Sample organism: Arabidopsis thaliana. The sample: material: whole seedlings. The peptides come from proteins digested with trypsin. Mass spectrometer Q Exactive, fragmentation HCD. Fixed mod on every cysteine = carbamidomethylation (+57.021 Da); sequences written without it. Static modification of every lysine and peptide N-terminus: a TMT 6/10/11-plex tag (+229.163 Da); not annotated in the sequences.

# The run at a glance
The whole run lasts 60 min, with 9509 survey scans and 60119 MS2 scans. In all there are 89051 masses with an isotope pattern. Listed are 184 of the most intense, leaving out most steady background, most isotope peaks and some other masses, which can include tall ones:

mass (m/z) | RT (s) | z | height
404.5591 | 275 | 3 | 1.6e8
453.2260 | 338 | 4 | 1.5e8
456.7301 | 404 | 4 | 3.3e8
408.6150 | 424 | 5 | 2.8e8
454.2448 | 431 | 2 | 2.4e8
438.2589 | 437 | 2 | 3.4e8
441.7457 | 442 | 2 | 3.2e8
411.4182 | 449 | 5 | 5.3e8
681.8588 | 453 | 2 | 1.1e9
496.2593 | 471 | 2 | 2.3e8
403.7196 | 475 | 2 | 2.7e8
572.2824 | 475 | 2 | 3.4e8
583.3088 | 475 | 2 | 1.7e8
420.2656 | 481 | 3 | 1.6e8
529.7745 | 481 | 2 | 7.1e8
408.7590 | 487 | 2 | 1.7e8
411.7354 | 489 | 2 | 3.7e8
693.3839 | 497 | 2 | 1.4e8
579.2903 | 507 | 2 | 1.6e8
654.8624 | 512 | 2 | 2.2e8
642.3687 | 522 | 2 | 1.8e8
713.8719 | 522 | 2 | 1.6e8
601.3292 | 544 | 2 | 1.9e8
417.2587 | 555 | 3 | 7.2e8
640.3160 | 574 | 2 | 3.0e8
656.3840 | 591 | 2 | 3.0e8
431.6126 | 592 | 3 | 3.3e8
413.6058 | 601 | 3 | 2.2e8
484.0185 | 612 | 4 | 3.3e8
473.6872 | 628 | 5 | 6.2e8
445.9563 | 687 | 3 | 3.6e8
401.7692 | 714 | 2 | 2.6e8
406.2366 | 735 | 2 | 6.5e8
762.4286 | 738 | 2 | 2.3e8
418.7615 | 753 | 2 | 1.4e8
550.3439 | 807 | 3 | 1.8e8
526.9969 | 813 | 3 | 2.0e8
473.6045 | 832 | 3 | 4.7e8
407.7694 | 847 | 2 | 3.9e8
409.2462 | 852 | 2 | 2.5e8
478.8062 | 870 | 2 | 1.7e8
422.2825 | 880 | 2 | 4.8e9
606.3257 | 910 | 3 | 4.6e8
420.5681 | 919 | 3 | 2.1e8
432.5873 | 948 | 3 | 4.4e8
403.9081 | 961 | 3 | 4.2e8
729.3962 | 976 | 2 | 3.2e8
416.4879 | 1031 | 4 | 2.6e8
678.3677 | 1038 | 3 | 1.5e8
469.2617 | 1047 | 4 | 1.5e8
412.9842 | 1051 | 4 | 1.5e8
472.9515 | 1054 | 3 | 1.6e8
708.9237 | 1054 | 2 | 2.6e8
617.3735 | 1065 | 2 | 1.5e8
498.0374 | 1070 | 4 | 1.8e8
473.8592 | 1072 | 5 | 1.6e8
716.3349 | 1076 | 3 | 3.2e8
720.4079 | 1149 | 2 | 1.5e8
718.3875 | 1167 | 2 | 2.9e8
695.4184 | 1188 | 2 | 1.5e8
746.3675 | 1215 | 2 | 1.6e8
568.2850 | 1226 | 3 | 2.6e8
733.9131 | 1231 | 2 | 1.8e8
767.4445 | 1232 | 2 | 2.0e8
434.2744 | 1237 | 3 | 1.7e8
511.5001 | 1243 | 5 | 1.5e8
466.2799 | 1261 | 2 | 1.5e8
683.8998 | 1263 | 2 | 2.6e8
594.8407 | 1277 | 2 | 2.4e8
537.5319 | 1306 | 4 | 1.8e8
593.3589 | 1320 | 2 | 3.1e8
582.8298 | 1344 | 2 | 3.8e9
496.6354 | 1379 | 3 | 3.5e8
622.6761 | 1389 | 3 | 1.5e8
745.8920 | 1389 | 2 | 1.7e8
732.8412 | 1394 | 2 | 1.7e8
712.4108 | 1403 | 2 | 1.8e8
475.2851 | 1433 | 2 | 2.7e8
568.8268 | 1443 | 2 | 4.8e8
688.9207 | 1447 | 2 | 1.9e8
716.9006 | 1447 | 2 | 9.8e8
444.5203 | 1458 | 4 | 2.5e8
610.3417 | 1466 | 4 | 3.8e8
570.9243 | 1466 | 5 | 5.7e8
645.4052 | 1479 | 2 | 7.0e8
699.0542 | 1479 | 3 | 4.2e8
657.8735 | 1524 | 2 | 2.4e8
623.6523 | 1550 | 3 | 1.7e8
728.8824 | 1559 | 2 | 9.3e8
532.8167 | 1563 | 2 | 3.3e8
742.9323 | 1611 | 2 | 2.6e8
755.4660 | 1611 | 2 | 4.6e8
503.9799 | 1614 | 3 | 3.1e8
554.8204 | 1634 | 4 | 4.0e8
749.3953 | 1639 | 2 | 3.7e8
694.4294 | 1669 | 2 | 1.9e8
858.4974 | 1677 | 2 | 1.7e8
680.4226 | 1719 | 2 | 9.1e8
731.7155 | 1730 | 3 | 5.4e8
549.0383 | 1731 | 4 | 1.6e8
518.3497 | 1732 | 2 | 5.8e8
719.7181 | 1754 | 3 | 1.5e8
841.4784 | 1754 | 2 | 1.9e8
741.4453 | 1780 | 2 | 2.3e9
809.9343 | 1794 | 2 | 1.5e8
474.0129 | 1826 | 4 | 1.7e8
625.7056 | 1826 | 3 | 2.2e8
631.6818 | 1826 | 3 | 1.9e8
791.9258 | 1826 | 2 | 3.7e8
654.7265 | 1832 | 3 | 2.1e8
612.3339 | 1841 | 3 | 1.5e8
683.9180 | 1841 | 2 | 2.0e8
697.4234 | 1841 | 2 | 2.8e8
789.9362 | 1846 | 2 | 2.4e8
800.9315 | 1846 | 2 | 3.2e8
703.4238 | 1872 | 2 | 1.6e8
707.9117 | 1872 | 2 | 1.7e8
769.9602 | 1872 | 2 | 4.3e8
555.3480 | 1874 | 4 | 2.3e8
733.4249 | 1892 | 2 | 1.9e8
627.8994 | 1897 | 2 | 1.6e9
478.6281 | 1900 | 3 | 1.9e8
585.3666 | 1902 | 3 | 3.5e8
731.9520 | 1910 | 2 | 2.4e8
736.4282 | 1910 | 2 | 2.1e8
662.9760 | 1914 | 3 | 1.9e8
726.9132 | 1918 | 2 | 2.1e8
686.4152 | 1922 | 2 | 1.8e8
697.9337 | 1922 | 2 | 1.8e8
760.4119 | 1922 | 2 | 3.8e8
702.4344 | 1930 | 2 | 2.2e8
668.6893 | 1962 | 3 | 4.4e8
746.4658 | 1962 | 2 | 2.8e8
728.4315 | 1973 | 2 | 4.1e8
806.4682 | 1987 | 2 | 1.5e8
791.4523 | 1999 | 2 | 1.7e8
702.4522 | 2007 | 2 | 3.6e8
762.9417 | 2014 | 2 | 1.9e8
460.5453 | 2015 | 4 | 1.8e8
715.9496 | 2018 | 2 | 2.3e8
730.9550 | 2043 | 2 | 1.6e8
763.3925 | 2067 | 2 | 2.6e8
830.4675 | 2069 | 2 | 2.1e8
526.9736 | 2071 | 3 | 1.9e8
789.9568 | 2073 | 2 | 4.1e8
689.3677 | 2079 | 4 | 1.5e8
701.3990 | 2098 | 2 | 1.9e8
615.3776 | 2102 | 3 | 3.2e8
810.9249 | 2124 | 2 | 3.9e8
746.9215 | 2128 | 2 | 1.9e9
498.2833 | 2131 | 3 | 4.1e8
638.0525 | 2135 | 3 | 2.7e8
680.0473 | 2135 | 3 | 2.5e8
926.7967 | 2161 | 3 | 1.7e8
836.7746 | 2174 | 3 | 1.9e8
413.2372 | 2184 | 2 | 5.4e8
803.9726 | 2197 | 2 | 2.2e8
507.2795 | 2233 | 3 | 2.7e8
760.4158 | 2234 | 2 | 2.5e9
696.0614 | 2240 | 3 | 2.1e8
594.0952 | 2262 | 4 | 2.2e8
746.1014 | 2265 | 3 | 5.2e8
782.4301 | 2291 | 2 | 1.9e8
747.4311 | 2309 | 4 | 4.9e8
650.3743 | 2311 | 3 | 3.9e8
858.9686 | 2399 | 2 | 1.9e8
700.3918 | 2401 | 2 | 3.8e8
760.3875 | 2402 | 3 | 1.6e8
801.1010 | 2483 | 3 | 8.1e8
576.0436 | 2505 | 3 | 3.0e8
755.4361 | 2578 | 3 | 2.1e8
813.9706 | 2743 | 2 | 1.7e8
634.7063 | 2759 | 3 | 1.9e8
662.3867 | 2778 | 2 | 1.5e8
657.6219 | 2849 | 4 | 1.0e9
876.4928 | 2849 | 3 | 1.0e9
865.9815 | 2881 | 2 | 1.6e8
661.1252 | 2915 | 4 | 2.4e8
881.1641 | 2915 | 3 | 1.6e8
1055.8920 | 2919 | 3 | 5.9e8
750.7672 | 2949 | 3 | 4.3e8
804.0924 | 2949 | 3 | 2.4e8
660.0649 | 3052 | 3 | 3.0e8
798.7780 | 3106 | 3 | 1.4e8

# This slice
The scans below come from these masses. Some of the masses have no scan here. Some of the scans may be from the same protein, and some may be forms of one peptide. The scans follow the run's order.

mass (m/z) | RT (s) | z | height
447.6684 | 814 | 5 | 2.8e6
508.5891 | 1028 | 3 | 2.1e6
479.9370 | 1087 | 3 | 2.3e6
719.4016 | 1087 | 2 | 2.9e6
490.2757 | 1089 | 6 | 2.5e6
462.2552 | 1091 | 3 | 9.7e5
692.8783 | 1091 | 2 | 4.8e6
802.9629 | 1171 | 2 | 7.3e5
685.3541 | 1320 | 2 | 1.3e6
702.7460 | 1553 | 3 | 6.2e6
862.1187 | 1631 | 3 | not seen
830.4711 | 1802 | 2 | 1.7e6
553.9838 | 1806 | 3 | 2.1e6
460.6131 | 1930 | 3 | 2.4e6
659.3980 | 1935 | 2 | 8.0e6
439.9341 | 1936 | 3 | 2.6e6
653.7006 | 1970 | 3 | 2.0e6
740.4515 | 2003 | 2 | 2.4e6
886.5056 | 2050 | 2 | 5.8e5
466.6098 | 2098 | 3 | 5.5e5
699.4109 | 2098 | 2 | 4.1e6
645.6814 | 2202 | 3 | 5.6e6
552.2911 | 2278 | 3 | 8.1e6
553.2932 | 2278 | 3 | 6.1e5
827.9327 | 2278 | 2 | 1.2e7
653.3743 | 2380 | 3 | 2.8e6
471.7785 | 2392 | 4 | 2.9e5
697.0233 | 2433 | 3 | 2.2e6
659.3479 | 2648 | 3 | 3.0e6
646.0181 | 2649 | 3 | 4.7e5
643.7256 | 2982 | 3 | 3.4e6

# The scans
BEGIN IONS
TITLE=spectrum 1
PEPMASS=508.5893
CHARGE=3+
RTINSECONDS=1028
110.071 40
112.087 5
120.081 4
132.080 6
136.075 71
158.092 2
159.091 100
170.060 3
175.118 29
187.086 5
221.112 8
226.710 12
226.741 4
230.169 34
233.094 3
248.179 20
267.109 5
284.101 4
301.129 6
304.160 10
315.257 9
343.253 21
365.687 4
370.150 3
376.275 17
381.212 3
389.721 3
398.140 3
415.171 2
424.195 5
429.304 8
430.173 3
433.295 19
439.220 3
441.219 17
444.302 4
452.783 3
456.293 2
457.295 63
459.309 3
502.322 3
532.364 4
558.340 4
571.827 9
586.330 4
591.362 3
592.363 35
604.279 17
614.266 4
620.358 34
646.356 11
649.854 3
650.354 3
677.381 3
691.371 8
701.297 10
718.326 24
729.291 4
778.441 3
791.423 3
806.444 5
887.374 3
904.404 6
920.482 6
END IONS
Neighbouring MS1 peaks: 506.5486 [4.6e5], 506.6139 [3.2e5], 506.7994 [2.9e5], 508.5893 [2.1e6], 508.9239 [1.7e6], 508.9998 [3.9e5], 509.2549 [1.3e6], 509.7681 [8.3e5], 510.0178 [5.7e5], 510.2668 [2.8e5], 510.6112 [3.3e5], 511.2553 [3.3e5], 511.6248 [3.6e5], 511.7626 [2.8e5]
Candidate sequences:
  LNYWNYHER | 0.99
Source protein: Probable caffeoyl-CoA O-methyltransferase At4g26220 (At4g26220, Q9C5D7)
Fragment assignments: {"y1 +R": 175.118, "y2 +E": 304.160, "y3 +H": 441.219, "y3++": 221.112, "y4 +Y": 604.279, "y5 +N": 718.326, "y6 +W": 904.404, "b1 +L": 343.253, "b2 +N": 457.295, "b3 +Y": 620.358, "b4 +W": 806.444, "b5 +N": 920.482, "y1-NH3": 158.092, "y3-NH3": 424.195, "y5-NH3": 701.297, "y6-NH3": 887.374, "a1": 315.257, "a2": 429.304, "a3": 592.363, "a4": 778.441, "int(HE)": 267.109, "int(WN)": 301.129, "int(NYH)": 415.171, "int(YHE)": 430.173, "immonium H": 110.071, "immonium R-NH3": 112.087, "immonium Y": 136.075, "immonium W": 159.091, "whole tag": 230.169}

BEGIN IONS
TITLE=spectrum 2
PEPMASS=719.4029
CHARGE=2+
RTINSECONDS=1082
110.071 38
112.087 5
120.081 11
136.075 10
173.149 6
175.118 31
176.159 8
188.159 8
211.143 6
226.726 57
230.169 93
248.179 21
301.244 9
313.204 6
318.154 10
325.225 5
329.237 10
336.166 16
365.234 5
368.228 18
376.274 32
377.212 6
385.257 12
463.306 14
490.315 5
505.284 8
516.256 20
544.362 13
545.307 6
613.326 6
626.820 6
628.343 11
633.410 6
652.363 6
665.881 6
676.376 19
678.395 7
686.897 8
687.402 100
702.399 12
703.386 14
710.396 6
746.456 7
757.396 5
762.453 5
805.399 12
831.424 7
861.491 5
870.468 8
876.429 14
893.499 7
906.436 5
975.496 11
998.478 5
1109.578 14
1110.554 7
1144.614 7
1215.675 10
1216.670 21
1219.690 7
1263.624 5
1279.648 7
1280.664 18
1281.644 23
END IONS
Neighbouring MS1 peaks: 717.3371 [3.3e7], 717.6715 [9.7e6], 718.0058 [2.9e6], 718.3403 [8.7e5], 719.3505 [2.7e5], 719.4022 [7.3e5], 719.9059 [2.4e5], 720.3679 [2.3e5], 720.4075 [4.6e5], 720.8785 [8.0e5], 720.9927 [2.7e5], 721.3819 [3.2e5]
Candidate sequences:
  VSEMEAVSK | 0.99
Source protein: Guanylate-binding family protein (GBPL3, F4KG14)
Fragment assignments: {"y1 +K": 376.274, "y2 +S": 463.306, "y4 +AV": 633.410, "y5 +E": 762.453, "y6 +M": 893.499, "y8 +SE": 1109.578, "b1 +V": 329.237, "b3 +SE": 545.307, "b5 +ME": 805.399, "b6 +A": 876.429, "b7 +V": 975.496, "y3-H2O": 544.362, "a1": 301.244, "p-H2O++": 710.396, "whole tag": 230.169}

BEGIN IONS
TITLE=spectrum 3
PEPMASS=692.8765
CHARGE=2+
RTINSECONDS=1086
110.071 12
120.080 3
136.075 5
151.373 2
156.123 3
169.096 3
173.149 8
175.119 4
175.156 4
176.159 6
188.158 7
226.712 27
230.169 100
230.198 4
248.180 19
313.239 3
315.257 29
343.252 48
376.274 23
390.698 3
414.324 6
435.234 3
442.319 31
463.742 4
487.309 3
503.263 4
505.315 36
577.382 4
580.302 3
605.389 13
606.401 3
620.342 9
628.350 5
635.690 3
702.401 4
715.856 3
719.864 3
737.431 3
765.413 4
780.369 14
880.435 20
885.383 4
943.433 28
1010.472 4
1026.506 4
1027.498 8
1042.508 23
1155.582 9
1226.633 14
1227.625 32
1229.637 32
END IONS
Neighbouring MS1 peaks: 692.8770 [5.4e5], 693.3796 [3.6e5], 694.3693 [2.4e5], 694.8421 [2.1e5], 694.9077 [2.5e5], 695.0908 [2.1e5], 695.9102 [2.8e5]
Candidate sequences:
  LVYCDEK | 0.99
Source protein: Guanylate-binding family protein (GBPL3, F4KG14)
Fragment assignments: {"y1 +K": 376.274, "y2 +E": 505.315, "y3 +D": 620.342, "y4 +C": 780.369, "y5 +Y": 943.433, "y6 +V": 1042.508, "b1 +L": 343.252, "b2 +V": 442.319, "b3 +Y": 605.389, "b4 +C": 765.413, "b5 +D": 880.435, "y2-H2O": 487.309, "a1": 315.257, "a2": 414.324, "a3": 577.382, "immonium Y": 136.075, "whole tag": 230.169, "b3 13C": 606.401}

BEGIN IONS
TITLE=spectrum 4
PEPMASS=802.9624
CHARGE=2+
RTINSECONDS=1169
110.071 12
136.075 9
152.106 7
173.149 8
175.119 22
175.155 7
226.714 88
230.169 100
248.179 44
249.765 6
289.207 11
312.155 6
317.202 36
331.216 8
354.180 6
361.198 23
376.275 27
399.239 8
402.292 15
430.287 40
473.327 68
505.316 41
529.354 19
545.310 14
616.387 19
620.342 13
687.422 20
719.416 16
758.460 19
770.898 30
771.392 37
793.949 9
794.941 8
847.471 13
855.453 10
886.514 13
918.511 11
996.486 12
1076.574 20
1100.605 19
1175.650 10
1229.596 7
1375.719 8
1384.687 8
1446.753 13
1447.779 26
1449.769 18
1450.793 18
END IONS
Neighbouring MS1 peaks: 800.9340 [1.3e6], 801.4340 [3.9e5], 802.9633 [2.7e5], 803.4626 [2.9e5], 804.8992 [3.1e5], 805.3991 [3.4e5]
Candidate sequences:
  SIVSAAQVDEK | 0.99
Source protein: Disease resistance protein RLM3 (RLM3, Q9FT77)
Fragment assignments: {"y1 +K": 376.275, "y2 +E": 505.316, "y3 +D": 620.342, "y4 +V": 719.416, "y5 +Q": 847.471, "y6 +A": 918.511, "y8 +SA": 1076.574, "y9 +V": 1175.650, "b1 +S": 317.202, "b2 +I": 430.287, "b3 +V": 529.354, "b4 +S": 616.387, "b5 +A": 687.422, "b6 +A": 758.460, "b7 +Q": 886.514, "b9 +VD": 1100.605, "a1": 289.207, "a2": 402.292, "p-H2O++": 793.949, "whole tag": 230.169}

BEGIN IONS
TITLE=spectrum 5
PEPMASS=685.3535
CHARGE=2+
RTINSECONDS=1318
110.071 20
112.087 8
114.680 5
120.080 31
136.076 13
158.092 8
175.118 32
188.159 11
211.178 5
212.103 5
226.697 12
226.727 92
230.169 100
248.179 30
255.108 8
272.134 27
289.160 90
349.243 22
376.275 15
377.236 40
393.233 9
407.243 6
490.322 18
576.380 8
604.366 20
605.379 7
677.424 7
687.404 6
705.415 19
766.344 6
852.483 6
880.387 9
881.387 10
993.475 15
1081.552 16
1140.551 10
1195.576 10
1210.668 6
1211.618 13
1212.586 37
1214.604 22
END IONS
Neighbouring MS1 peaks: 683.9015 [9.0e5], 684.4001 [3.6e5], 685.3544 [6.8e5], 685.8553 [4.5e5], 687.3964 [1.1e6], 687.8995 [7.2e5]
Candidate sequences:
  FINTFNDNR | 0.99
Source protein: Disease resistance protein RLM3 (RLM3, Q9FT77)
Fragment assignments: {"y1 +R": 175.118, "y2 +N": 289.160, "y6": 766.344, "y7 +N": 880.387, "y8 +I": 993.475, "b1 +F": 377.236, "b2 +I": 490.322, "b3 +N": 604.366, "b4 +T": 705.415, "b5 +F": 852.483, "b7 +ND": 1081.552, "b8 +N": 1195.576, "y1-NH3": 158.092, "y2-NH3": 272.134, "b4-H2O": 687.404, "a1": 349.243, "a3": 576.380, "a4": 677.424, "immonium R-NH3": 112.087, "immonium F": 120.080, "whole tag": 230.169, "b3 13C": 605.379, "y7 13C": 881.387}

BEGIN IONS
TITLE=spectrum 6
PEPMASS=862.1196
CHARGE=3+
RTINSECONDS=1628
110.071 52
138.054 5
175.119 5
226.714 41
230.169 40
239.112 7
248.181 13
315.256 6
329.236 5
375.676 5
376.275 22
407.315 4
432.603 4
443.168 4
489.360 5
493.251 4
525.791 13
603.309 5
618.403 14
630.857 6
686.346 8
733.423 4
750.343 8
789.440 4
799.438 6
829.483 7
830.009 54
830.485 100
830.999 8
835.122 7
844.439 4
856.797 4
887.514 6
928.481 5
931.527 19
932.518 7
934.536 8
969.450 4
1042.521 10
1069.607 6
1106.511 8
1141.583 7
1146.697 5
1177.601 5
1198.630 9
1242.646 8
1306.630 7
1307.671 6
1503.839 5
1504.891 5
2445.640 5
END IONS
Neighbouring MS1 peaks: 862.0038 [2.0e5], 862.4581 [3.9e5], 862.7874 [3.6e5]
Candidate sequences:
  VCNM(ox)IEGGVTPLHTPDELK | 0.99
Source protein: Carboxyvinyl-carboxyphosphonate phosphorylmutase, chloroplastic (At1g77060, O49290)
Fragment assignments: {"y1 +K": 376.275, "y2 +L": 489.360, "y3 +E": 618.403, "y4 +D": 733.423, "y5 +P": 830.485, "y6 +T": 931.527, "b1 +V": 329.236, "b3 +CN": 603.309, "b4 +M(ox)": 750.343, "b8": 1106.511, "b10 +VT": 1306.630, "y7-H2O++": 525.791, "y9-H2O++": 630.857, "b4-CH4SO": 686.346, "b5-CH4SO": 799.438, "b6-CH4SO": 928.481, "b8-CH4SO": 1042.521, "b9-CH4SO": 1141.583, "b10-CH4SO": 1242.646, "int(HT)": 239.112, "immonium H": 110.071, "whole tag": 230.169, "y6 13C": 932.518}

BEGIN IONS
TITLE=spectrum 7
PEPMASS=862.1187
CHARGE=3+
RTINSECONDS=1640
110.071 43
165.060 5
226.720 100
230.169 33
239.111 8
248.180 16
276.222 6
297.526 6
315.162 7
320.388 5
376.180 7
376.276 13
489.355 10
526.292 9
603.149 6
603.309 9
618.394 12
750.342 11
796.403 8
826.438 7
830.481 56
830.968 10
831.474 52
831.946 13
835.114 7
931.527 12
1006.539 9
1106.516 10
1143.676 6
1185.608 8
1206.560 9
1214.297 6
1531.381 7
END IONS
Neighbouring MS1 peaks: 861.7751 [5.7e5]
Same precursor as scan 6 and at about the same time. The peaks in common include scan 6's b3, b4, b8, y1, y2, y3, y5 and y6.
Candidate sequences:
  VCNM(ox)IEGGVTPLHTPDELK | 0.90
Source protein: Carboxyvinyl-carboxyphosphonate phosphorylmutase, chloroplastic (At1g77060, O49290)
Fragment assignments: {"y1 +K": 376.276, "y2 +L": 489.355, "y3 +E": 618.394, "y5 +PD": 830.481, "y6 +T": 931.527, "b3 +VCN": 603.309, "b4 +M(ox)": 750.342, "b8": 1106.516, "y7-NH3++": 526.292, "int(GGVT)": 315.162, "immonium H": 110.071, "whole tag": 230.169, "y5 13C": 831.474}

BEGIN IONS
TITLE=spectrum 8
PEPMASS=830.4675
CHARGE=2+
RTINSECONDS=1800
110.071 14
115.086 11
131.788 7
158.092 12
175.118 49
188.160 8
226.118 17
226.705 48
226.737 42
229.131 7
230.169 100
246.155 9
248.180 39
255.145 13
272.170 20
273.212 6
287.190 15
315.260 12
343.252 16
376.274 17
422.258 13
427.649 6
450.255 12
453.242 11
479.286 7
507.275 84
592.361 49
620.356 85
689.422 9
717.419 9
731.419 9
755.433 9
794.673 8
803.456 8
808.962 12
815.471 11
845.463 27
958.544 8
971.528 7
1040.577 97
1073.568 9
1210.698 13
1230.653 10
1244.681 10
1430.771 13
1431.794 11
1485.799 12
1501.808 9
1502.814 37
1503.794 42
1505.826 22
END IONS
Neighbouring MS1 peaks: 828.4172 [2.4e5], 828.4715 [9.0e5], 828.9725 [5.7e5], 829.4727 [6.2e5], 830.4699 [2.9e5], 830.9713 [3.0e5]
Candidate sequences:
  GYGIPQLNSAIAAR | 0.99
Source protein: DIS3-like exonuclease 2 (AT9943_LOCUS5762, A0A7G2E6X0)
Fragment assignments: {"y1 +R": 175.118, "y2 +A": 246.155, "y8": 815.471, "y10 +PQ": 1040.577, "y12 +GI": 1210.698, "b1 +G": 287.190, "b2 +Y": 450.255, "b3 +G": 507.275, "b4 +I": 620.356, "b5 +P": 717.419, "b6 +Q": 845.463, "b7 +L": 958.544, "b10 +NSA": 1230.653, "b13 +IAA": 1485.799, "y1-NH3": 158.092, "y2-NH3": 229.131, "a2": 422.258, "a3": 479.286, "a4": 592.361, "a5": 689.422, "int(PQ)": 226.118, "int(PQLN)": 453.242, "whole tag": 230.169}

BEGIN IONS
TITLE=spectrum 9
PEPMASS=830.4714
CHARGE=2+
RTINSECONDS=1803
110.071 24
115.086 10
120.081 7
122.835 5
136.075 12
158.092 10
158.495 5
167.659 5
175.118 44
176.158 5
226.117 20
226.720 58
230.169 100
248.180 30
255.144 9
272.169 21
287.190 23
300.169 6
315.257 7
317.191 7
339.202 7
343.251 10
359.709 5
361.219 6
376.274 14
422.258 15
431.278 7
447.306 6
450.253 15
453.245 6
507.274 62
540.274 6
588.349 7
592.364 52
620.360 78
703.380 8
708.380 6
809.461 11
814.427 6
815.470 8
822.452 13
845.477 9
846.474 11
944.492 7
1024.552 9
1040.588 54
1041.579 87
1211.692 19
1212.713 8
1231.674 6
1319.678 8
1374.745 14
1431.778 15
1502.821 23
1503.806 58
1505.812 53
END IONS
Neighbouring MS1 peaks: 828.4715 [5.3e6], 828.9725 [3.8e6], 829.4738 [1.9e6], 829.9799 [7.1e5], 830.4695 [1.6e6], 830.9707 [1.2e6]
The same precursor as scan 8 and at about the same time. The peaks in common include that scan's b1, b2, b3, b4, b6, y1, y8 and y10.
Candidate sequences:
  GYGIPQLNSAIAAR | 0.99
Source protein: DIS3-like exonuclease 2 (AT9943_LOCUS5762, A0A7G2E6X0)
Fragment assignments: {"y1 +R": 175.118, "y3 +AA": 317.191, "y6 +SAI": 588.349, "y8 +LN": 815.470, "y10 +PQ": 1040.588, "b1 +G": 287.190, "b2 +Y": 450.253, "b3 +G": 507.274, "b4 +I": 620.360, "b6 +PQ": 845.477, "y1-NH3": 158.092, "y3-NH3": 300.169, "a2": 422.258, "a4": 592.364, "int(IPQ)": 339.202, "int(PQLN)": 453.245, "int(PQLNS)": 540.274, "immonium Y": 136.075, "whole tag": 230.169}

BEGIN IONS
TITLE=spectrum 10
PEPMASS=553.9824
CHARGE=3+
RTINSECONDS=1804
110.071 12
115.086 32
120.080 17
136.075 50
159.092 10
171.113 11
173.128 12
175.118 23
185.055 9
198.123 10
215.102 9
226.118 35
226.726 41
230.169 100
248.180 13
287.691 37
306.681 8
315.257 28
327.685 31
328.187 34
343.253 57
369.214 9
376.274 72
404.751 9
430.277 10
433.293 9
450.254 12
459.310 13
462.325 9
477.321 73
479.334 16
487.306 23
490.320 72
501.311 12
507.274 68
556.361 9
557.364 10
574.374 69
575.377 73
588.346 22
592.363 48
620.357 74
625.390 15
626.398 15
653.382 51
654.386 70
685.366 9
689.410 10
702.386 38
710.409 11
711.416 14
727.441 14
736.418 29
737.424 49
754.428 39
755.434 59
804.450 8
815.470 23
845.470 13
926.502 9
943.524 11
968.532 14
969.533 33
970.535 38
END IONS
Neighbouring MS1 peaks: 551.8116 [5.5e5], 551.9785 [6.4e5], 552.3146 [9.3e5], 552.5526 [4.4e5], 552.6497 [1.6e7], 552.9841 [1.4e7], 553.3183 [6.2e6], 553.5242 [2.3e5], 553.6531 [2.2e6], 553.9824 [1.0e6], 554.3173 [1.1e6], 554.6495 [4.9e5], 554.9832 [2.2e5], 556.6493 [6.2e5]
The same neutral mass as scan 9, in a different charge state and at about the same time. The peaks in common include scan 9's b2, b3, b4, b6, y1, y6 and y8.
Candidate sequences:
  GYGIPQLNSAIAAR | 0.99
Source protein: DIS3-like exonuclease 2 (AT9943_LOCUS5762, A0A7G2E6X0)
Fragment assignments: {"y1 +R": 175.118, "y4 +IAA": 430.277, "y5 +A": 501.311, "y6 +S": 588.346, "y7 +N": 702.386, "y8 +L": 815.470, "y9 +Q": 943.524, "b2 +GY": 450.254, "b3 +G": 507.274, "b4 +I": 620.357, "b6 +PQ": 845.470, "y7-NH3": 685.366, "y9-NH3": 926.502, "a4": 592.363, "immonium Y": 136.075, "whole tag": 230.169}
Further peaks fit a co-eluting peptide: IFYTVDNPTK/3 at m/z 552.65, with y1 376.274, y2 477.321, b2 490.320, y3 574.374, b3 653.382, b4 754.428, b6 968.532

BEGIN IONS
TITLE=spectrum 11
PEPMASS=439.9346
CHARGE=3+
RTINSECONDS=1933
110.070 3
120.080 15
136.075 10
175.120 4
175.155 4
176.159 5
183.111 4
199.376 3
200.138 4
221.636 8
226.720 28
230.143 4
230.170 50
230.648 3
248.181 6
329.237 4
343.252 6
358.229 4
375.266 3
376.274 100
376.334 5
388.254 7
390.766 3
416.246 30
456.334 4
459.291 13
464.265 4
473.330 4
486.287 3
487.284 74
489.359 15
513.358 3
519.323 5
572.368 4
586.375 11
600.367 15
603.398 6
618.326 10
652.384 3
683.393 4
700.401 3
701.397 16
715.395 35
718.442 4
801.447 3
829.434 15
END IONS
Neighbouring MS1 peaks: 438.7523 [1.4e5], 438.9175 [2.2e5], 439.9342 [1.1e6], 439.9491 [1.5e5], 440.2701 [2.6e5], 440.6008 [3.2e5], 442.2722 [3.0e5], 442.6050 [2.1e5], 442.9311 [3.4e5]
Candidate sequences:
  WALDNLK | 0.99
Source protein: F21M12.12 protein (F21M12.12, O04495)
Fragment assignments: {"y1 +K": 376.274, "y2 +L": 489.359, "y3 +N": 603.398, "b1 +W": 416.246, "b2 +A": 487.284, "b3 +L": 600.367, "b4 +D": 715.395, "b5 +N": 829.434, "y3-NH3": 586.375, "y4-NH3": 701.397, "a1": 388.254, "a2": 459.291, "a3": 572.368, "a5": 801.447, "whole tag": 230.170}

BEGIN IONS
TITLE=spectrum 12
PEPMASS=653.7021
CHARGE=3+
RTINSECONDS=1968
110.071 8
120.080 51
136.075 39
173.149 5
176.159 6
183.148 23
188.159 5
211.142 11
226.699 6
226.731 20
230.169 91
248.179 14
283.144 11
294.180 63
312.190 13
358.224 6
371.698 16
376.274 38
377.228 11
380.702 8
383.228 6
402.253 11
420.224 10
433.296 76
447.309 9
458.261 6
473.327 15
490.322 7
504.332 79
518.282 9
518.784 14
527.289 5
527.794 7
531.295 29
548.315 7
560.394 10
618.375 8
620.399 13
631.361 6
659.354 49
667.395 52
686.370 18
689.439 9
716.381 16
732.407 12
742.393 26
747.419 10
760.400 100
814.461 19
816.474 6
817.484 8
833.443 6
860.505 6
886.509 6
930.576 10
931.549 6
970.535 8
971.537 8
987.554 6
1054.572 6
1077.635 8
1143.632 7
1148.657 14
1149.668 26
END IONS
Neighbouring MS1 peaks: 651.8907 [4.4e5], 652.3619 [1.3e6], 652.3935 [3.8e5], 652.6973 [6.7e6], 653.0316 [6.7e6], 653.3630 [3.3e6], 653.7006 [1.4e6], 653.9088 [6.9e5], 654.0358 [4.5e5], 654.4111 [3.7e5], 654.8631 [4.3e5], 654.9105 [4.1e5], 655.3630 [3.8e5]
Candidate sequences:
  TAEQTPLTAFYAGK as its M+3 isotope | 0.99
Source protein: Aldehyde dehydrogenase family 2 member B4, mitochondrial (ALDH2B4, Q9SU63)
Fragment assignments: {"y1 +K": 376.274, "y2 +G": 433.296, "y3 +A": 504.332, "y4 +Y": 667.395, "y5 +F": 814.461, "b2 +TA": 402.253, "b3 +E": 531.295, "b4 +Q": 659.354, "b5 +T": 760.400, "b7 +PL": 970.535, "b5-H2O": 742.393, "a4": 631.361, "a5": 732.407, "int(PL-CO)": 183.148, "int(PL)": 211.142, "int(TPL-H2O)": 294.180, "int(TPL)": 312.190, "int(PLTA)": 383.228, "immonium F": 120.080, "immonium Y": 136.075, "whole tag": 230.169, "b7 13C": 971.537}

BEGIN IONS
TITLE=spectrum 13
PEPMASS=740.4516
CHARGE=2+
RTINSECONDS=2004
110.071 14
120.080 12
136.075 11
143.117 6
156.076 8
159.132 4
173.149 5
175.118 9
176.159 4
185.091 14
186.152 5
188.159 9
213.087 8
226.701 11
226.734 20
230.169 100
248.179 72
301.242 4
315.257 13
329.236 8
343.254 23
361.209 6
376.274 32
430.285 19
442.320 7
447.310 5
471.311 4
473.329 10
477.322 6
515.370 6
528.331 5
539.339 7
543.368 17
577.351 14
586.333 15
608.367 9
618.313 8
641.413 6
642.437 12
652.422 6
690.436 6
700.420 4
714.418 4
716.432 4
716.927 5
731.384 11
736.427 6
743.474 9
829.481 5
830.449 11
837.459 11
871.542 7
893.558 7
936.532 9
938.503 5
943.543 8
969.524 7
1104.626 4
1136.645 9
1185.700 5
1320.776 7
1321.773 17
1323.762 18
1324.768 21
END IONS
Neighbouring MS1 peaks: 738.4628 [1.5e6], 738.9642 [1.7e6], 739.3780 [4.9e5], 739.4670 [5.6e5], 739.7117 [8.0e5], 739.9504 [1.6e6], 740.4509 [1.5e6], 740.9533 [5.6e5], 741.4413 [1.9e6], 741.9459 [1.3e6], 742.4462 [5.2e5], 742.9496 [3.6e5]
Candidate sequences:
  LSLVTQMTK as its M+1 isotope | 0.99
Source protein: Guanylate-binding family protein (GBPL3, F4KG14)
Fragment assignments: {"y1 +K": 376.274, "y2 +T": 477.322, "y3 +M": 608.367, "y4 +Q": 736.427, "y5 +T": 837.459, "y6 +V": 936.532, "y8 +SL": 1136.645, "b1 +L": 343.254, "b2 +S": 430.285, "b3 +L": 543.368, "b4 +V": 642.437, "b5 +T": 743.474, "b6 +Q": 871.542, "a1": 315.257, "a3": 515.370, "whole tag": 230.169}

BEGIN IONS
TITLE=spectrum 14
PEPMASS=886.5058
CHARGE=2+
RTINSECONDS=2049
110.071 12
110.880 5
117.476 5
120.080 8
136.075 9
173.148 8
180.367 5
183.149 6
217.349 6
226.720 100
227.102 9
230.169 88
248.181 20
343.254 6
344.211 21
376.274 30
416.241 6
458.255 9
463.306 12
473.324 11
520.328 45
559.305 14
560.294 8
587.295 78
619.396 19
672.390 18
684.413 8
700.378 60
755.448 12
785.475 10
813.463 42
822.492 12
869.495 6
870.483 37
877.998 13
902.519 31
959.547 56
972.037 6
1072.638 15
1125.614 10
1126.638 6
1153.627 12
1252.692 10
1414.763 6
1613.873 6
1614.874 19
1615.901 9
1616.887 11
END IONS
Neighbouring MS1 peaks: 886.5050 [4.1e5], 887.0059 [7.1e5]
Candidate sequences:
  NNELLGPWVGSK | 0.99
Source protein: soluble epoxide hydrolase (AT9943_LOCUS7772, A0A7G2EFD3)
Fragment assignments: {"y1 +K": 376.274, "y2 +S": 463.306, "y3 +G": 520.328, "y4 +V": 619.396, "y6 +PW": 902.519, "y7 +G": 959.547, "y8 +L": 1072.638, "b1 +N": 344.211, "b2 +N": 458.255, "b3 +E": 587.295, "b4 +L": 700.378, "b5 +L": 813.463, "b6 +G": 870.483, "b8 +PW": 1153.627, "b9 +V": 1252.692, "a3": 559.305, "a4": 672.390, "a5": 785.475, "a8": 1125.614, "p-NH3++": 877.998, "whole tag": 230.169}

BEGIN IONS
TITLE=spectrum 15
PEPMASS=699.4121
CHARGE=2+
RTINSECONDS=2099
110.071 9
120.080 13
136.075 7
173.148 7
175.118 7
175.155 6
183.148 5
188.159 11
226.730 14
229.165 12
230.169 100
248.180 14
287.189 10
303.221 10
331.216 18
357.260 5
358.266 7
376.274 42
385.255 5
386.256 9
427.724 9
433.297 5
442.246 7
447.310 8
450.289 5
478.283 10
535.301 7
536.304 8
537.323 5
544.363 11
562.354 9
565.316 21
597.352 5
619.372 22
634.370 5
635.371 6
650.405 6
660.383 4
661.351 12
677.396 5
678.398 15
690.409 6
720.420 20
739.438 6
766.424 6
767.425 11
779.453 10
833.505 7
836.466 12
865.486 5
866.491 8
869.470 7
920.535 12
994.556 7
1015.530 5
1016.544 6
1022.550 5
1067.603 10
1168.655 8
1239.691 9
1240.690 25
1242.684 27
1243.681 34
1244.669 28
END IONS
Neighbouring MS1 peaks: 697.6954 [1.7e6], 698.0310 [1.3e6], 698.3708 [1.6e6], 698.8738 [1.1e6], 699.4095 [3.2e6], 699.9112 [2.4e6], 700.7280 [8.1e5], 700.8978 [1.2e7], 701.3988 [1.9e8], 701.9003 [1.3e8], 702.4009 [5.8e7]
Candidate sequences:
  TFSLTGWK | 0.99
Source protein: DIS3-like exonuclease 2 (AT9943_LOCUS5762, A0A7G2E6X0)
Fragment assignments: {"y1 +K": 376.274, "y2 +W": 562.354, "y3 +G": 619.372, "y4 +T": 720.420, "y5 +L": 833.505, "y6 +S": 920.535, "y7 +F": 1067.603, "b1 +T": 331.216, "b2 +F": 478.283, "b3 +S": 565.316, "b4 +L": 678.398, "b5 +T": 779.453, "b6 +G": 836.466, "b7 +W": 1022.550, "y1-H2O": 358.266, "b4-H2O": 660.383, "a1": 303.221, "a2": 450.289, "a3": 537.323, "a4": 650.405, "a7": 994.556, "p-H2O++": 690.409, "immonium F": 120.080, "whole tag": 230.169}

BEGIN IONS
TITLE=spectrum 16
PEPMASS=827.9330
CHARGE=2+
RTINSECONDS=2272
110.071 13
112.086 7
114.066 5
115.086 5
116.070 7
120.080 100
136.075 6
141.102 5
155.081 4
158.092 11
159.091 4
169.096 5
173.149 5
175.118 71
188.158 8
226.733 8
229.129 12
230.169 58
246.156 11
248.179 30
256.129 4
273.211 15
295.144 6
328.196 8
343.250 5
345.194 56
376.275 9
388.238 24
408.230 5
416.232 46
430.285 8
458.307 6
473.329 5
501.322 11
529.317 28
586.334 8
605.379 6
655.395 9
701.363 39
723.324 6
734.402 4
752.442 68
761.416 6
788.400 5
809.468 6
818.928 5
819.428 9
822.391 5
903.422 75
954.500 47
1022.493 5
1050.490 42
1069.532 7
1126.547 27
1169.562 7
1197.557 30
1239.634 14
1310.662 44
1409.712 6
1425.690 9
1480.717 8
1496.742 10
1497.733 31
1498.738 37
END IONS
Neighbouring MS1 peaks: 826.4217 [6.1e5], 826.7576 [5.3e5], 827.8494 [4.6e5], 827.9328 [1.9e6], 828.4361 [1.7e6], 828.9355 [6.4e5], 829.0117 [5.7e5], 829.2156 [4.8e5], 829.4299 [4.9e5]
Candidate sequences:
  DAIGDSDFFLVAR | 0.99
Source protein: Carboxyvinyl-carboxyphosphonate phosphorylmutase, chloroplastic (At1g77060, O49290)
Fragment assignments: {"y1 +R": 175.118, "y2 +A": 246.156, "y4 +LV": 458.307, "y5 +F": 605.379, "y6 +F": 752.442, "y8 +SD": 954.500, "y9 +D": 1069.532, "y10 +G": 1126.547, "y11 +I": 1239.634, "b1 +D": 345.194, "b2 +A": 416.232, "b3 +I": 529.317, "b4 +G": 586.334, "b5 +D": 701.363, "b6 +S": 788.400, "b7 +D": 903.422, "b8 +F": 1050.490, "b9 +F": 1197.557, "b11 +LV": 1409.712, "y1-NH3": 158.092, "y2-NH3": 229.129, "y3-NH3": 328.196, "a2": 388.238, "a3": 501.322, "a8": 1022.493, "a9": 1169.562, "p-H2O++": 818.928, "p-NH3++": 819.428, "int(FF)": 295.144, "int(FFL)": 408.230, "immonium R-NH3": 112.086, "immonium F": 120.080, "whole tag": 230.169}

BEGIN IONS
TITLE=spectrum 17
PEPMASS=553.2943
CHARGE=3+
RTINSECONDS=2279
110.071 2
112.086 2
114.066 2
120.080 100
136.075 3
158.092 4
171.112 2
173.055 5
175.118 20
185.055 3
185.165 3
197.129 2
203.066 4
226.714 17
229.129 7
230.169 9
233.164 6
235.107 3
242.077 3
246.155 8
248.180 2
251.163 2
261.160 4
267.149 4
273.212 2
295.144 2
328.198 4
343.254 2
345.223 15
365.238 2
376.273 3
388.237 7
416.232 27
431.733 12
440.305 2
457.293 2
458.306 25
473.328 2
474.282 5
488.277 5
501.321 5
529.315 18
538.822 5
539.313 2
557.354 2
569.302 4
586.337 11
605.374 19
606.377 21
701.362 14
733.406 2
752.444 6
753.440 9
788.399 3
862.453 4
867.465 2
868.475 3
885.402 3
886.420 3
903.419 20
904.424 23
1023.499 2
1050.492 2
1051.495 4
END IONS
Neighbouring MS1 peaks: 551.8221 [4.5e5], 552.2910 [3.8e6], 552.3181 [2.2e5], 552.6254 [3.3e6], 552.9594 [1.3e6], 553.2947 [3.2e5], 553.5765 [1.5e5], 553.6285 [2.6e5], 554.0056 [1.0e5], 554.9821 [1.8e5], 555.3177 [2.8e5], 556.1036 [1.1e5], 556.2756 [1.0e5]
Candidate sequences:
  DAIGDSDFFLVAR as its M+3 isotope | 0.99
Source protein: Carboxyvinyl-carboxyphosphonate phosphorylmutase, chloroplastic (At1g77060, O49290)
Fragment assignments: {"y1 +R": 175.118, "y2 +A": 246.155, "y3 +V": 345.223, "y4 +L": 458.306, "y5 +F": 605.374, "y6 +F": 752.444, "y7 +D": 867.465, "b2 +DA": 416.232, "b3 +I": 529.315, "b4 +G": 586.337, "b5 +D": 701.362, "b6 +S": 788.399, "b7 +D": 903.419, "b8 +F": 1050.492, "y1-NH3": 158.092, "y2-NH3": 229.129, "y3-NH3": 328.198, "b7-H2O": 885.402, "a2": 388.237, "a3": 501.321, "int(IG)": 171.112, "int(GD)": 173.055, "int(DS-H2O)": 185.055, "int(DS)": 203.066, "int(FL-CO)": 233.164, "int(FL)": 261.160, "int(FF-CO)": 267.149, "int(FF)": 295.144, "immonium R-NH3": 112.086, "immonium F": 120.080, "whole tag": 230.169, "y5 13C": 606.377, "y6 13C": 753.440, "y7 13C": 868.475, "b7-H2O 13C": 886.420, "b7 13C": 904.424, "b8 13C": 1051.495}

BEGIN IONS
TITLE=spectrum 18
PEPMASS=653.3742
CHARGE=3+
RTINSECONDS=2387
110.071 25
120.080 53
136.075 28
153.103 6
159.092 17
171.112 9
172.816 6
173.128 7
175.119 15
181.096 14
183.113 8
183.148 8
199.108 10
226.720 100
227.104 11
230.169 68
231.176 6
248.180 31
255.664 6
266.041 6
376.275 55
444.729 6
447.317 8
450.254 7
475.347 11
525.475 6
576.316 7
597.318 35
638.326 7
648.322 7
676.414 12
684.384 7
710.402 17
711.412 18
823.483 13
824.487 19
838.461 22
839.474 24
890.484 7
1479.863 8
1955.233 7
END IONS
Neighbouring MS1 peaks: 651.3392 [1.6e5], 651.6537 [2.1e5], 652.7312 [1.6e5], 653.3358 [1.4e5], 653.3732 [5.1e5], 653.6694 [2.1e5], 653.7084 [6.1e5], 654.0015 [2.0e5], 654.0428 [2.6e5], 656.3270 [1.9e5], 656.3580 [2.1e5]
Candidate sequences:
  GYFIQPTVFSNVK | 0.99
Source protein: Aldehyde dehydrogenase family 2 member B4, mitochondrial (ALDH2B4, Q9SU63)
Fragment assignments: {"y1 +K": 376.275, "y2 +V": 475.347, "y4 +SN": 676.414, "y5 +F": 823.483, "b2 +GY": 450.254, "b3 +F": 597.318, "b4 +I": 710.402, "b5 +Q": 838.461, "immonium F": 120.080, "immonium Y": 136.075, "whole tag": 230.169, "whole tag 13C": 231.176}

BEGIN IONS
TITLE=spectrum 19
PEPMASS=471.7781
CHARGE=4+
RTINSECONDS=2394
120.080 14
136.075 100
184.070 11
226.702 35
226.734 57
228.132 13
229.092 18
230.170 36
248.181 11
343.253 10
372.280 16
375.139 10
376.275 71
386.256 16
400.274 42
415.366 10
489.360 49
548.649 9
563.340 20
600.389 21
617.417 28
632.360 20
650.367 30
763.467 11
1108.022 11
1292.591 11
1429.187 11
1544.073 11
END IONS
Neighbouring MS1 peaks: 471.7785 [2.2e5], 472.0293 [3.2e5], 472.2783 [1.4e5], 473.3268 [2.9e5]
Candidate sequences:
  GIYSLNNYLQIK | 0.99
Source protein: Aldehyde dehydrogenase family 2 member B4, mitochondrial (ALDH2B4, Q9SU63)
Fragment assignments: {"y1 +K": 376.275, "y2 +I": 489.360, "y3 +Q": 617.417, "b2 +GI": 400.274, "b3 +Y": 563.340, "b4 +S": 650.367, "y3-NH3": 600.389, "b4-H2O": 632.360, "a2": 372.280, "int(LN)": 228.132, "int(NN)": 229.092, "immonium Y": 136.075, "whole tag": 230.170}

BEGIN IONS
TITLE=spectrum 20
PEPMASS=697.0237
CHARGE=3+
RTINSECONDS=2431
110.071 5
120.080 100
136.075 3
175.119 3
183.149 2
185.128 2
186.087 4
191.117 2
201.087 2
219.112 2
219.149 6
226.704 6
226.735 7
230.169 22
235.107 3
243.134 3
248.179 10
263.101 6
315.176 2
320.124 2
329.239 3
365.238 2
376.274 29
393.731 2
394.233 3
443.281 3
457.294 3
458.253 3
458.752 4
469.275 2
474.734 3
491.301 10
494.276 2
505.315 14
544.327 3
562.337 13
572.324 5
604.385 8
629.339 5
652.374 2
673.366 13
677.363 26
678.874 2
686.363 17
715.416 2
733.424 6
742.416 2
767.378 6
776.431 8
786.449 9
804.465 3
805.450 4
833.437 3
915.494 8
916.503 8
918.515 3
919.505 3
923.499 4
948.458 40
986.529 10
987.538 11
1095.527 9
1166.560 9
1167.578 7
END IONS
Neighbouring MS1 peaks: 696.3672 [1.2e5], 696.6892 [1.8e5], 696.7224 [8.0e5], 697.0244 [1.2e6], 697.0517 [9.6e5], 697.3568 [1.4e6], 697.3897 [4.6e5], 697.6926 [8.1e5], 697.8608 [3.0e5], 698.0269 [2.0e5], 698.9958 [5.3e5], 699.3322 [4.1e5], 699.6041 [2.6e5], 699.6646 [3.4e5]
Candidate sequences:
  VNEGGFDFAFVDADK | 0.99
Source protein: Probable caffeoyl-CoA O-methyltransferase At4g26220 (At4g26220, Q9C5D7)
Fragment assignments: {"y1 +K": 376.274, "y2 +D": 491.301, "y3 +A": 562.337, "y4 +D": 677.363, "y5 +V": 776.431, "y6 +F": 923.499, "b1 +V": 329.239, "b2 +N": 443.281, "b3 +E": 572.324, "b4 +G": 629.339, "b5 +G": 686.363, "b6 +F": 833.437, "b7 +D": 948.458, "b8 +F": 1095.527, "b9 +A": 1166.560, "a3": 544.327, "int(FA-CO)": 191.117, "int(FA)": 219.112, "int(FD-CO)": 235.107, "int(FD)": 263.101, "int(GFD)": 320.124, "immonium F": 120.080, "whole tag": 230.169, "b9 13C": 1167.578}

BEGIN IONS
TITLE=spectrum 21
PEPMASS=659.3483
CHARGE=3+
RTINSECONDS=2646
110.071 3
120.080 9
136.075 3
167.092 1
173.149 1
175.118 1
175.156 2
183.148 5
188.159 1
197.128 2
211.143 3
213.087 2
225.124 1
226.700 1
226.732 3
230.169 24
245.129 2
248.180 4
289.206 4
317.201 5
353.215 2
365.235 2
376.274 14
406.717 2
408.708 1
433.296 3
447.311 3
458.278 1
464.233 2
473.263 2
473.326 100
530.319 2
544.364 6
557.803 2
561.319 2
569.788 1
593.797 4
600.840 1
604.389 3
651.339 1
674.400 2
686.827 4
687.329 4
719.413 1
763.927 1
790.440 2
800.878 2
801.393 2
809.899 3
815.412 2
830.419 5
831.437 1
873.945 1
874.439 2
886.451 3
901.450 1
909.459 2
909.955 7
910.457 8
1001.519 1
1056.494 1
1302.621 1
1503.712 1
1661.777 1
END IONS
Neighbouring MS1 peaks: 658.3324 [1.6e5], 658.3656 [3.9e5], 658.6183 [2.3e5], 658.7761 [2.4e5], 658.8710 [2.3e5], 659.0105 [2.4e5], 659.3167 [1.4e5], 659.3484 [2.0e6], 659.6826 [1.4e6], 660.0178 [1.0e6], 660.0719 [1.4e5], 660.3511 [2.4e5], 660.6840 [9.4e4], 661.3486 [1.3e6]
Candidate sequences:
  SPFIVFEDADIDK and a sodium ion in place of a proton (+21.982 Da), position not fixed by the fragments | 0.90
Source protein: Aldehyde dehydrogenase family 2 member B4, mitochondrial (ALDH2B4, Q9SU63)
Fragment assignments: {"y1 +K": 376.274, "y3 +ID": 604.389, "y4 +D": 719.413, "y5 +A": 790.440, "y7 +E(na)D": 1056.494, "y9 +VF": 1302.621, "y12++ +PFI": 830.419, "b1 +S": 317.201, "b3 +PF": 561.319, "b4 +I": 674.400, "a1": 289.206, "immonium F": 120.080, "whole tag": 230.169}

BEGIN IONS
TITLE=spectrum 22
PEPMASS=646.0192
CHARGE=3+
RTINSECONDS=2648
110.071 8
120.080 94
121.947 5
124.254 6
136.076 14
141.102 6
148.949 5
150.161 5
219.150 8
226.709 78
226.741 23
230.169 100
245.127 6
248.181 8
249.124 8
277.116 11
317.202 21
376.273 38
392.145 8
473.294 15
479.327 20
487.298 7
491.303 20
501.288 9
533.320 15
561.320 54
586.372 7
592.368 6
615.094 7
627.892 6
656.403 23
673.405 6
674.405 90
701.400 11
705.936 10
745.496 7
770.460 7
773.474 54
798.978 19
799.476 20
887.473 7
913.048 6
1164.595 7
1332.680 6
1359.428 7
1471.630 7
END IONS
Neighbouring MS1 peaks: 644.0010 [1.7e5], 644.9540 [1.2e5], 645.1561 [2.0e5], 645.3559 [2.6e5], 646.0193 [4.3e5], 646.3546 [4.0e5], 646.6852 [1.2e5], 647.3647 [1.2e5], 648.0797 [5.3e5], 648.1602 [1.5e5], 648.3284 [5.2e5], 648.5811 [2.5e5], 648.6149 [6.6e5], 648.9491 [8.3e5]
Against scan 21, this peptide measures about 39.99 Da lighter. Shared peaks include scan 21's b1, b3, b4 and y1.
Candidate sequences:
  SPFIVFEDADID(-h2o)K | 0.55
  SPFIVFEDAD(-h2o)IDK | 0.30
The site of the modification is ambiguous.
Source protein: Aldehyde dehydrogenase family 2 member B4, mitochondrial (ALDH2B4, Q9SU63)
Fragment assignments (top candidate): {"y1 +K": 376.273, "y2 +D(-h2o)": 473.294, "y3 +I": 586.372, "y4 +D": 701.400, "y6 +DA": 887.473, "b1 +S": 317.202, "b3 +PF": 561.320, "b4 +I": 674.405, "b5 +V": 773.474, "b8 +FED": 1164.595, "b4-H2O": 656.403, "b10-H2O": 1332.680, "a3": 533.320, "int(PF)": 245.127, "int(FE-CO)": 249.124, "int(FE)": 277.116, "int(FED)": 392.145, "immonium F": 120.080, "whole tag": 230.169}

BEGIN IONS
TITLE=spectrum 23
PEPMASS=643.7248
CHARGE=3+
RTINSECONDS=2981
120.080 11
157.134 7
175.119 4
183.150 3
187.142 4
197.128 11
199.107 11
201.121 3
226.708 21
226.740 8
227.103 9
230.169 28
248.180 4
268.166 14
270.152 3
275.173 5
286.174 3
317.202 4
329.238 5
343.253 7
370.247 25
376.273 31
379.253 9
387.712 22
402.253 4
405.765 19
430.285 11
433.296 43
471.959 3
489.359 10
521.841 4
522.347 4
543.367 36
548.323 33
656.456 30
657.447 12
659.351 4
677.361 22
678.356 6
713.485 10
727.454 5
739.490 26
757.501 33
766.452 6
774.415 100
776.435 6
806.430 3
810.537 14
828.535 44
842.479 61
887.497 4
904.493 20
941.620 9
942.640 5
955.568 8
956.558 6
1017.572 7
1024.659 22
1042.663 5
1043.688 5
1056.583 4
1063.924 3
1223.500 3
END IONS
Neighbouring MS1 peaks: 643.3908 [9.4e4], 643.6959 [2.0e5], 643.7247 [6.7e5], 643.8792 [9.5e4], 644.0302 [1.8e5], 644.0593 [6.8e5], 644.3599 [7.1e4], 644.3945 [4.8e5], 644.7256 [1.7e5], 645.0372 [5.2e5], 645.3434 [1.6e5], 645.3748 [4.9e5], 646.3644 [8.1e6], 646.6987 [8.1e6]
Candidate sequences:
  SLLLTALTLPEDGK | 0.99
Source protein: Probable caffeoyl-CoA O-methyltransferase At4g26220 (At4g26220, Q9C5D7)
Fragment assignments: {"y1 +K": 376.273, "y2 +G": 433.296, "y3 +D": 548.323, "y4 +E": 677.361, "y5 +P": 774.415, "y5++": 387.712, "y6 +L": 887.497, "b1 +S": 317.202, "b2 +L": 430.285, "b3 +L": 543.367, "b4 +L": 656.456, "b5 +T": 757.501, "b6 +A": 828.535, "b7 +L": 941.620, "b8 +T": 1042.663, "y4-H2O": 659.351, "b5-H2O": 739.490, "b6-H2O": 810.537, "b8-H2O": 1024.659, "int(PE-CO)": 199.107, "int(PE)": 227.103, "int(LTA-H2O)": 268.166, "int(LTA)": 286.174, "whole tag": 230.169, "y4 13C": 678.356, "b7 13C": 942.640}

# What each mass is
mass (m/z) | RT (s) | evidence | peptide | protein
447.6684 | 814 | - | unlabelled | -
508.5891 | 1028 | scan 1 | LNYWNYHER | At4g26220
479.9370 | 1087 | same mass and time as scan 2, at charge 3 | VSEMEAVSK | GBPL3
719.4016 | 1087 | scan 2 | VSEMEAVSK | GBPL3
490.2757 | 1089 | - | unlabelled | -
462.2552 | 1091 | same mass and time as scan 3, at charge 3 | LVYCDEK | GBPL3
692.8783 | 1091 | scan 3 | LVYCDEK | GBPL3
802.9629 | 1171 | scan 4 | SIVSAAQVDEK | RLM3
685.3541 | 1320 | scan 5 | FINTFNDNR | RLM3
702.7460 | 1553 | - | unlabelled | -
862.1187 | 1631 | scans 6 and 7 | VCNM(ox)IEGGVTPLHTPDELK | At1g77060
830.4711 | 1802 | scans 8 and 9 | GYGIPQLNSAIAAR | DIS3-like exonuclease 2 (A0A7G2E6X0)
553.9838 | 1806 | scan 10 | GYGIPQLNSAIAAR | DIS3-like exonuclease 2 (A0A7G2E6X0)
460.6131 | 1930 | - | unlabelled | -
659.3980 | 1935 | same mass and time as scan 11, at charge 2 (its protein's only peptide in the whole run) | WALDNLK | F21M12.12 (rests on one peptide)
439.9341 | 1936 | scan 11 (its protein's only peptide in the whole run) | WALDNLK | F21M12.12 (rests on one peptide)
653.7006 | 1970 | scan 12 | TAEQTPLTAFYAGK as its M+3 isotope | ALDH2B4
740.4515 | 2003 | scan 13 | LSLVTQMTK as its M+1 isotope | GBPL3
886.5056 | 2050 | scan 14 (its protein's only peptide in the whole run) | NNELLGPWVGSK | soluble epoxide hydrolase (A0A7G2EFD3) (rests on one peptide)
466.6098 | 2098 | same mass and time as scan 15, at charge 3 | TFSLTGWK | DIS3-like exonuclease 2 (A0A7G2E6X0)
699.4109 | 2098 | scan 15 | TFSLTGWK | DIS3-like exonuclease 2 (A0A7G2E6X0)
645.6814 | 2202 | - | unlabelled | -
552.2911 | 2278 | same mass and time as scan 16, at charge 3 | DAIGDSDFFLVAR | At1g77060
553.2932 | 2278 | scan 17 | DAIGDSDFFLVAR as its M+3 isotope | At1g77060
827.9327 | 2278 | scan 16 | DAIGDSDFFLVAR | At1g77060
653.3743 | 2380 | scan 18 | GYFIQPTVFSNVK | ALDH2B4
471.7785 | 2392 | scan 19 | GIYSLNNYLQIK | ALDH2B4
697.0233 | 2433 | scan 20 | VNEGGFDFAFVDADK | At4g26220
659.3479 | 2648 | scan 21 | SPFIVFEDADIDK + a sodium ion in place of a proton (+21.982 Da) (site open) | ALDH2B4
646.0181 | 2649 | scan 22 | SPFIVFEDADID(-h2o)K (site uncertain) | ALDH2B4
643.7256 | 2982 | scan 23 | SLLLTALTLPEDGK | At4g26220

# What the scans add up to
- Scans 1, 20 and 23: 3 peptides of Probable caffeoyl-CoA O-methyltransferase At4g26220 (At4g26220, Q9C5D7). These scans cover residues 79-92 and 138-161 of its 232 residues.
- Scans 2, 3 and 13: 3 peptides of Guanylate-binding family protein (GBPL3, F4KG14). These scans cover residues 44-50, 177-185 and 859-867 of its 1082 residues.
- Scans 4 and 5: 2 peptides of Disease resistance protein RLM3 (RLM3, Q9FT77). These scans cover residues 36-44 and 710-720 of its 796 residues.
- Scans 6, 7, 16 and 17: 2 peptides of Carboxyvinyl-carboxyphosphonate phosphorylmutase, chloroplastic (At1g77060, O49290). These scans cover residues 181-193 and 246-264 of its 339 residues.
- Scans 8, 9, 10 and 15: 2 peptides of DIS3-like exonuclease 2 (AT9943_LOCUS5762, A0A7G2E6X0). These scans cover residues 1168-1181 and 1338-1345 of its 1493 residues.
- Scans 12, 18, 19, 21 and 22: 4 peptides of Aldehyde dehydrogenase family 2 member B4, mitochondrial (ALDH2B4, Q9SU63). These scans cover residues 230-243, 310-322, 415-427 and 515-526 of its 538 residues.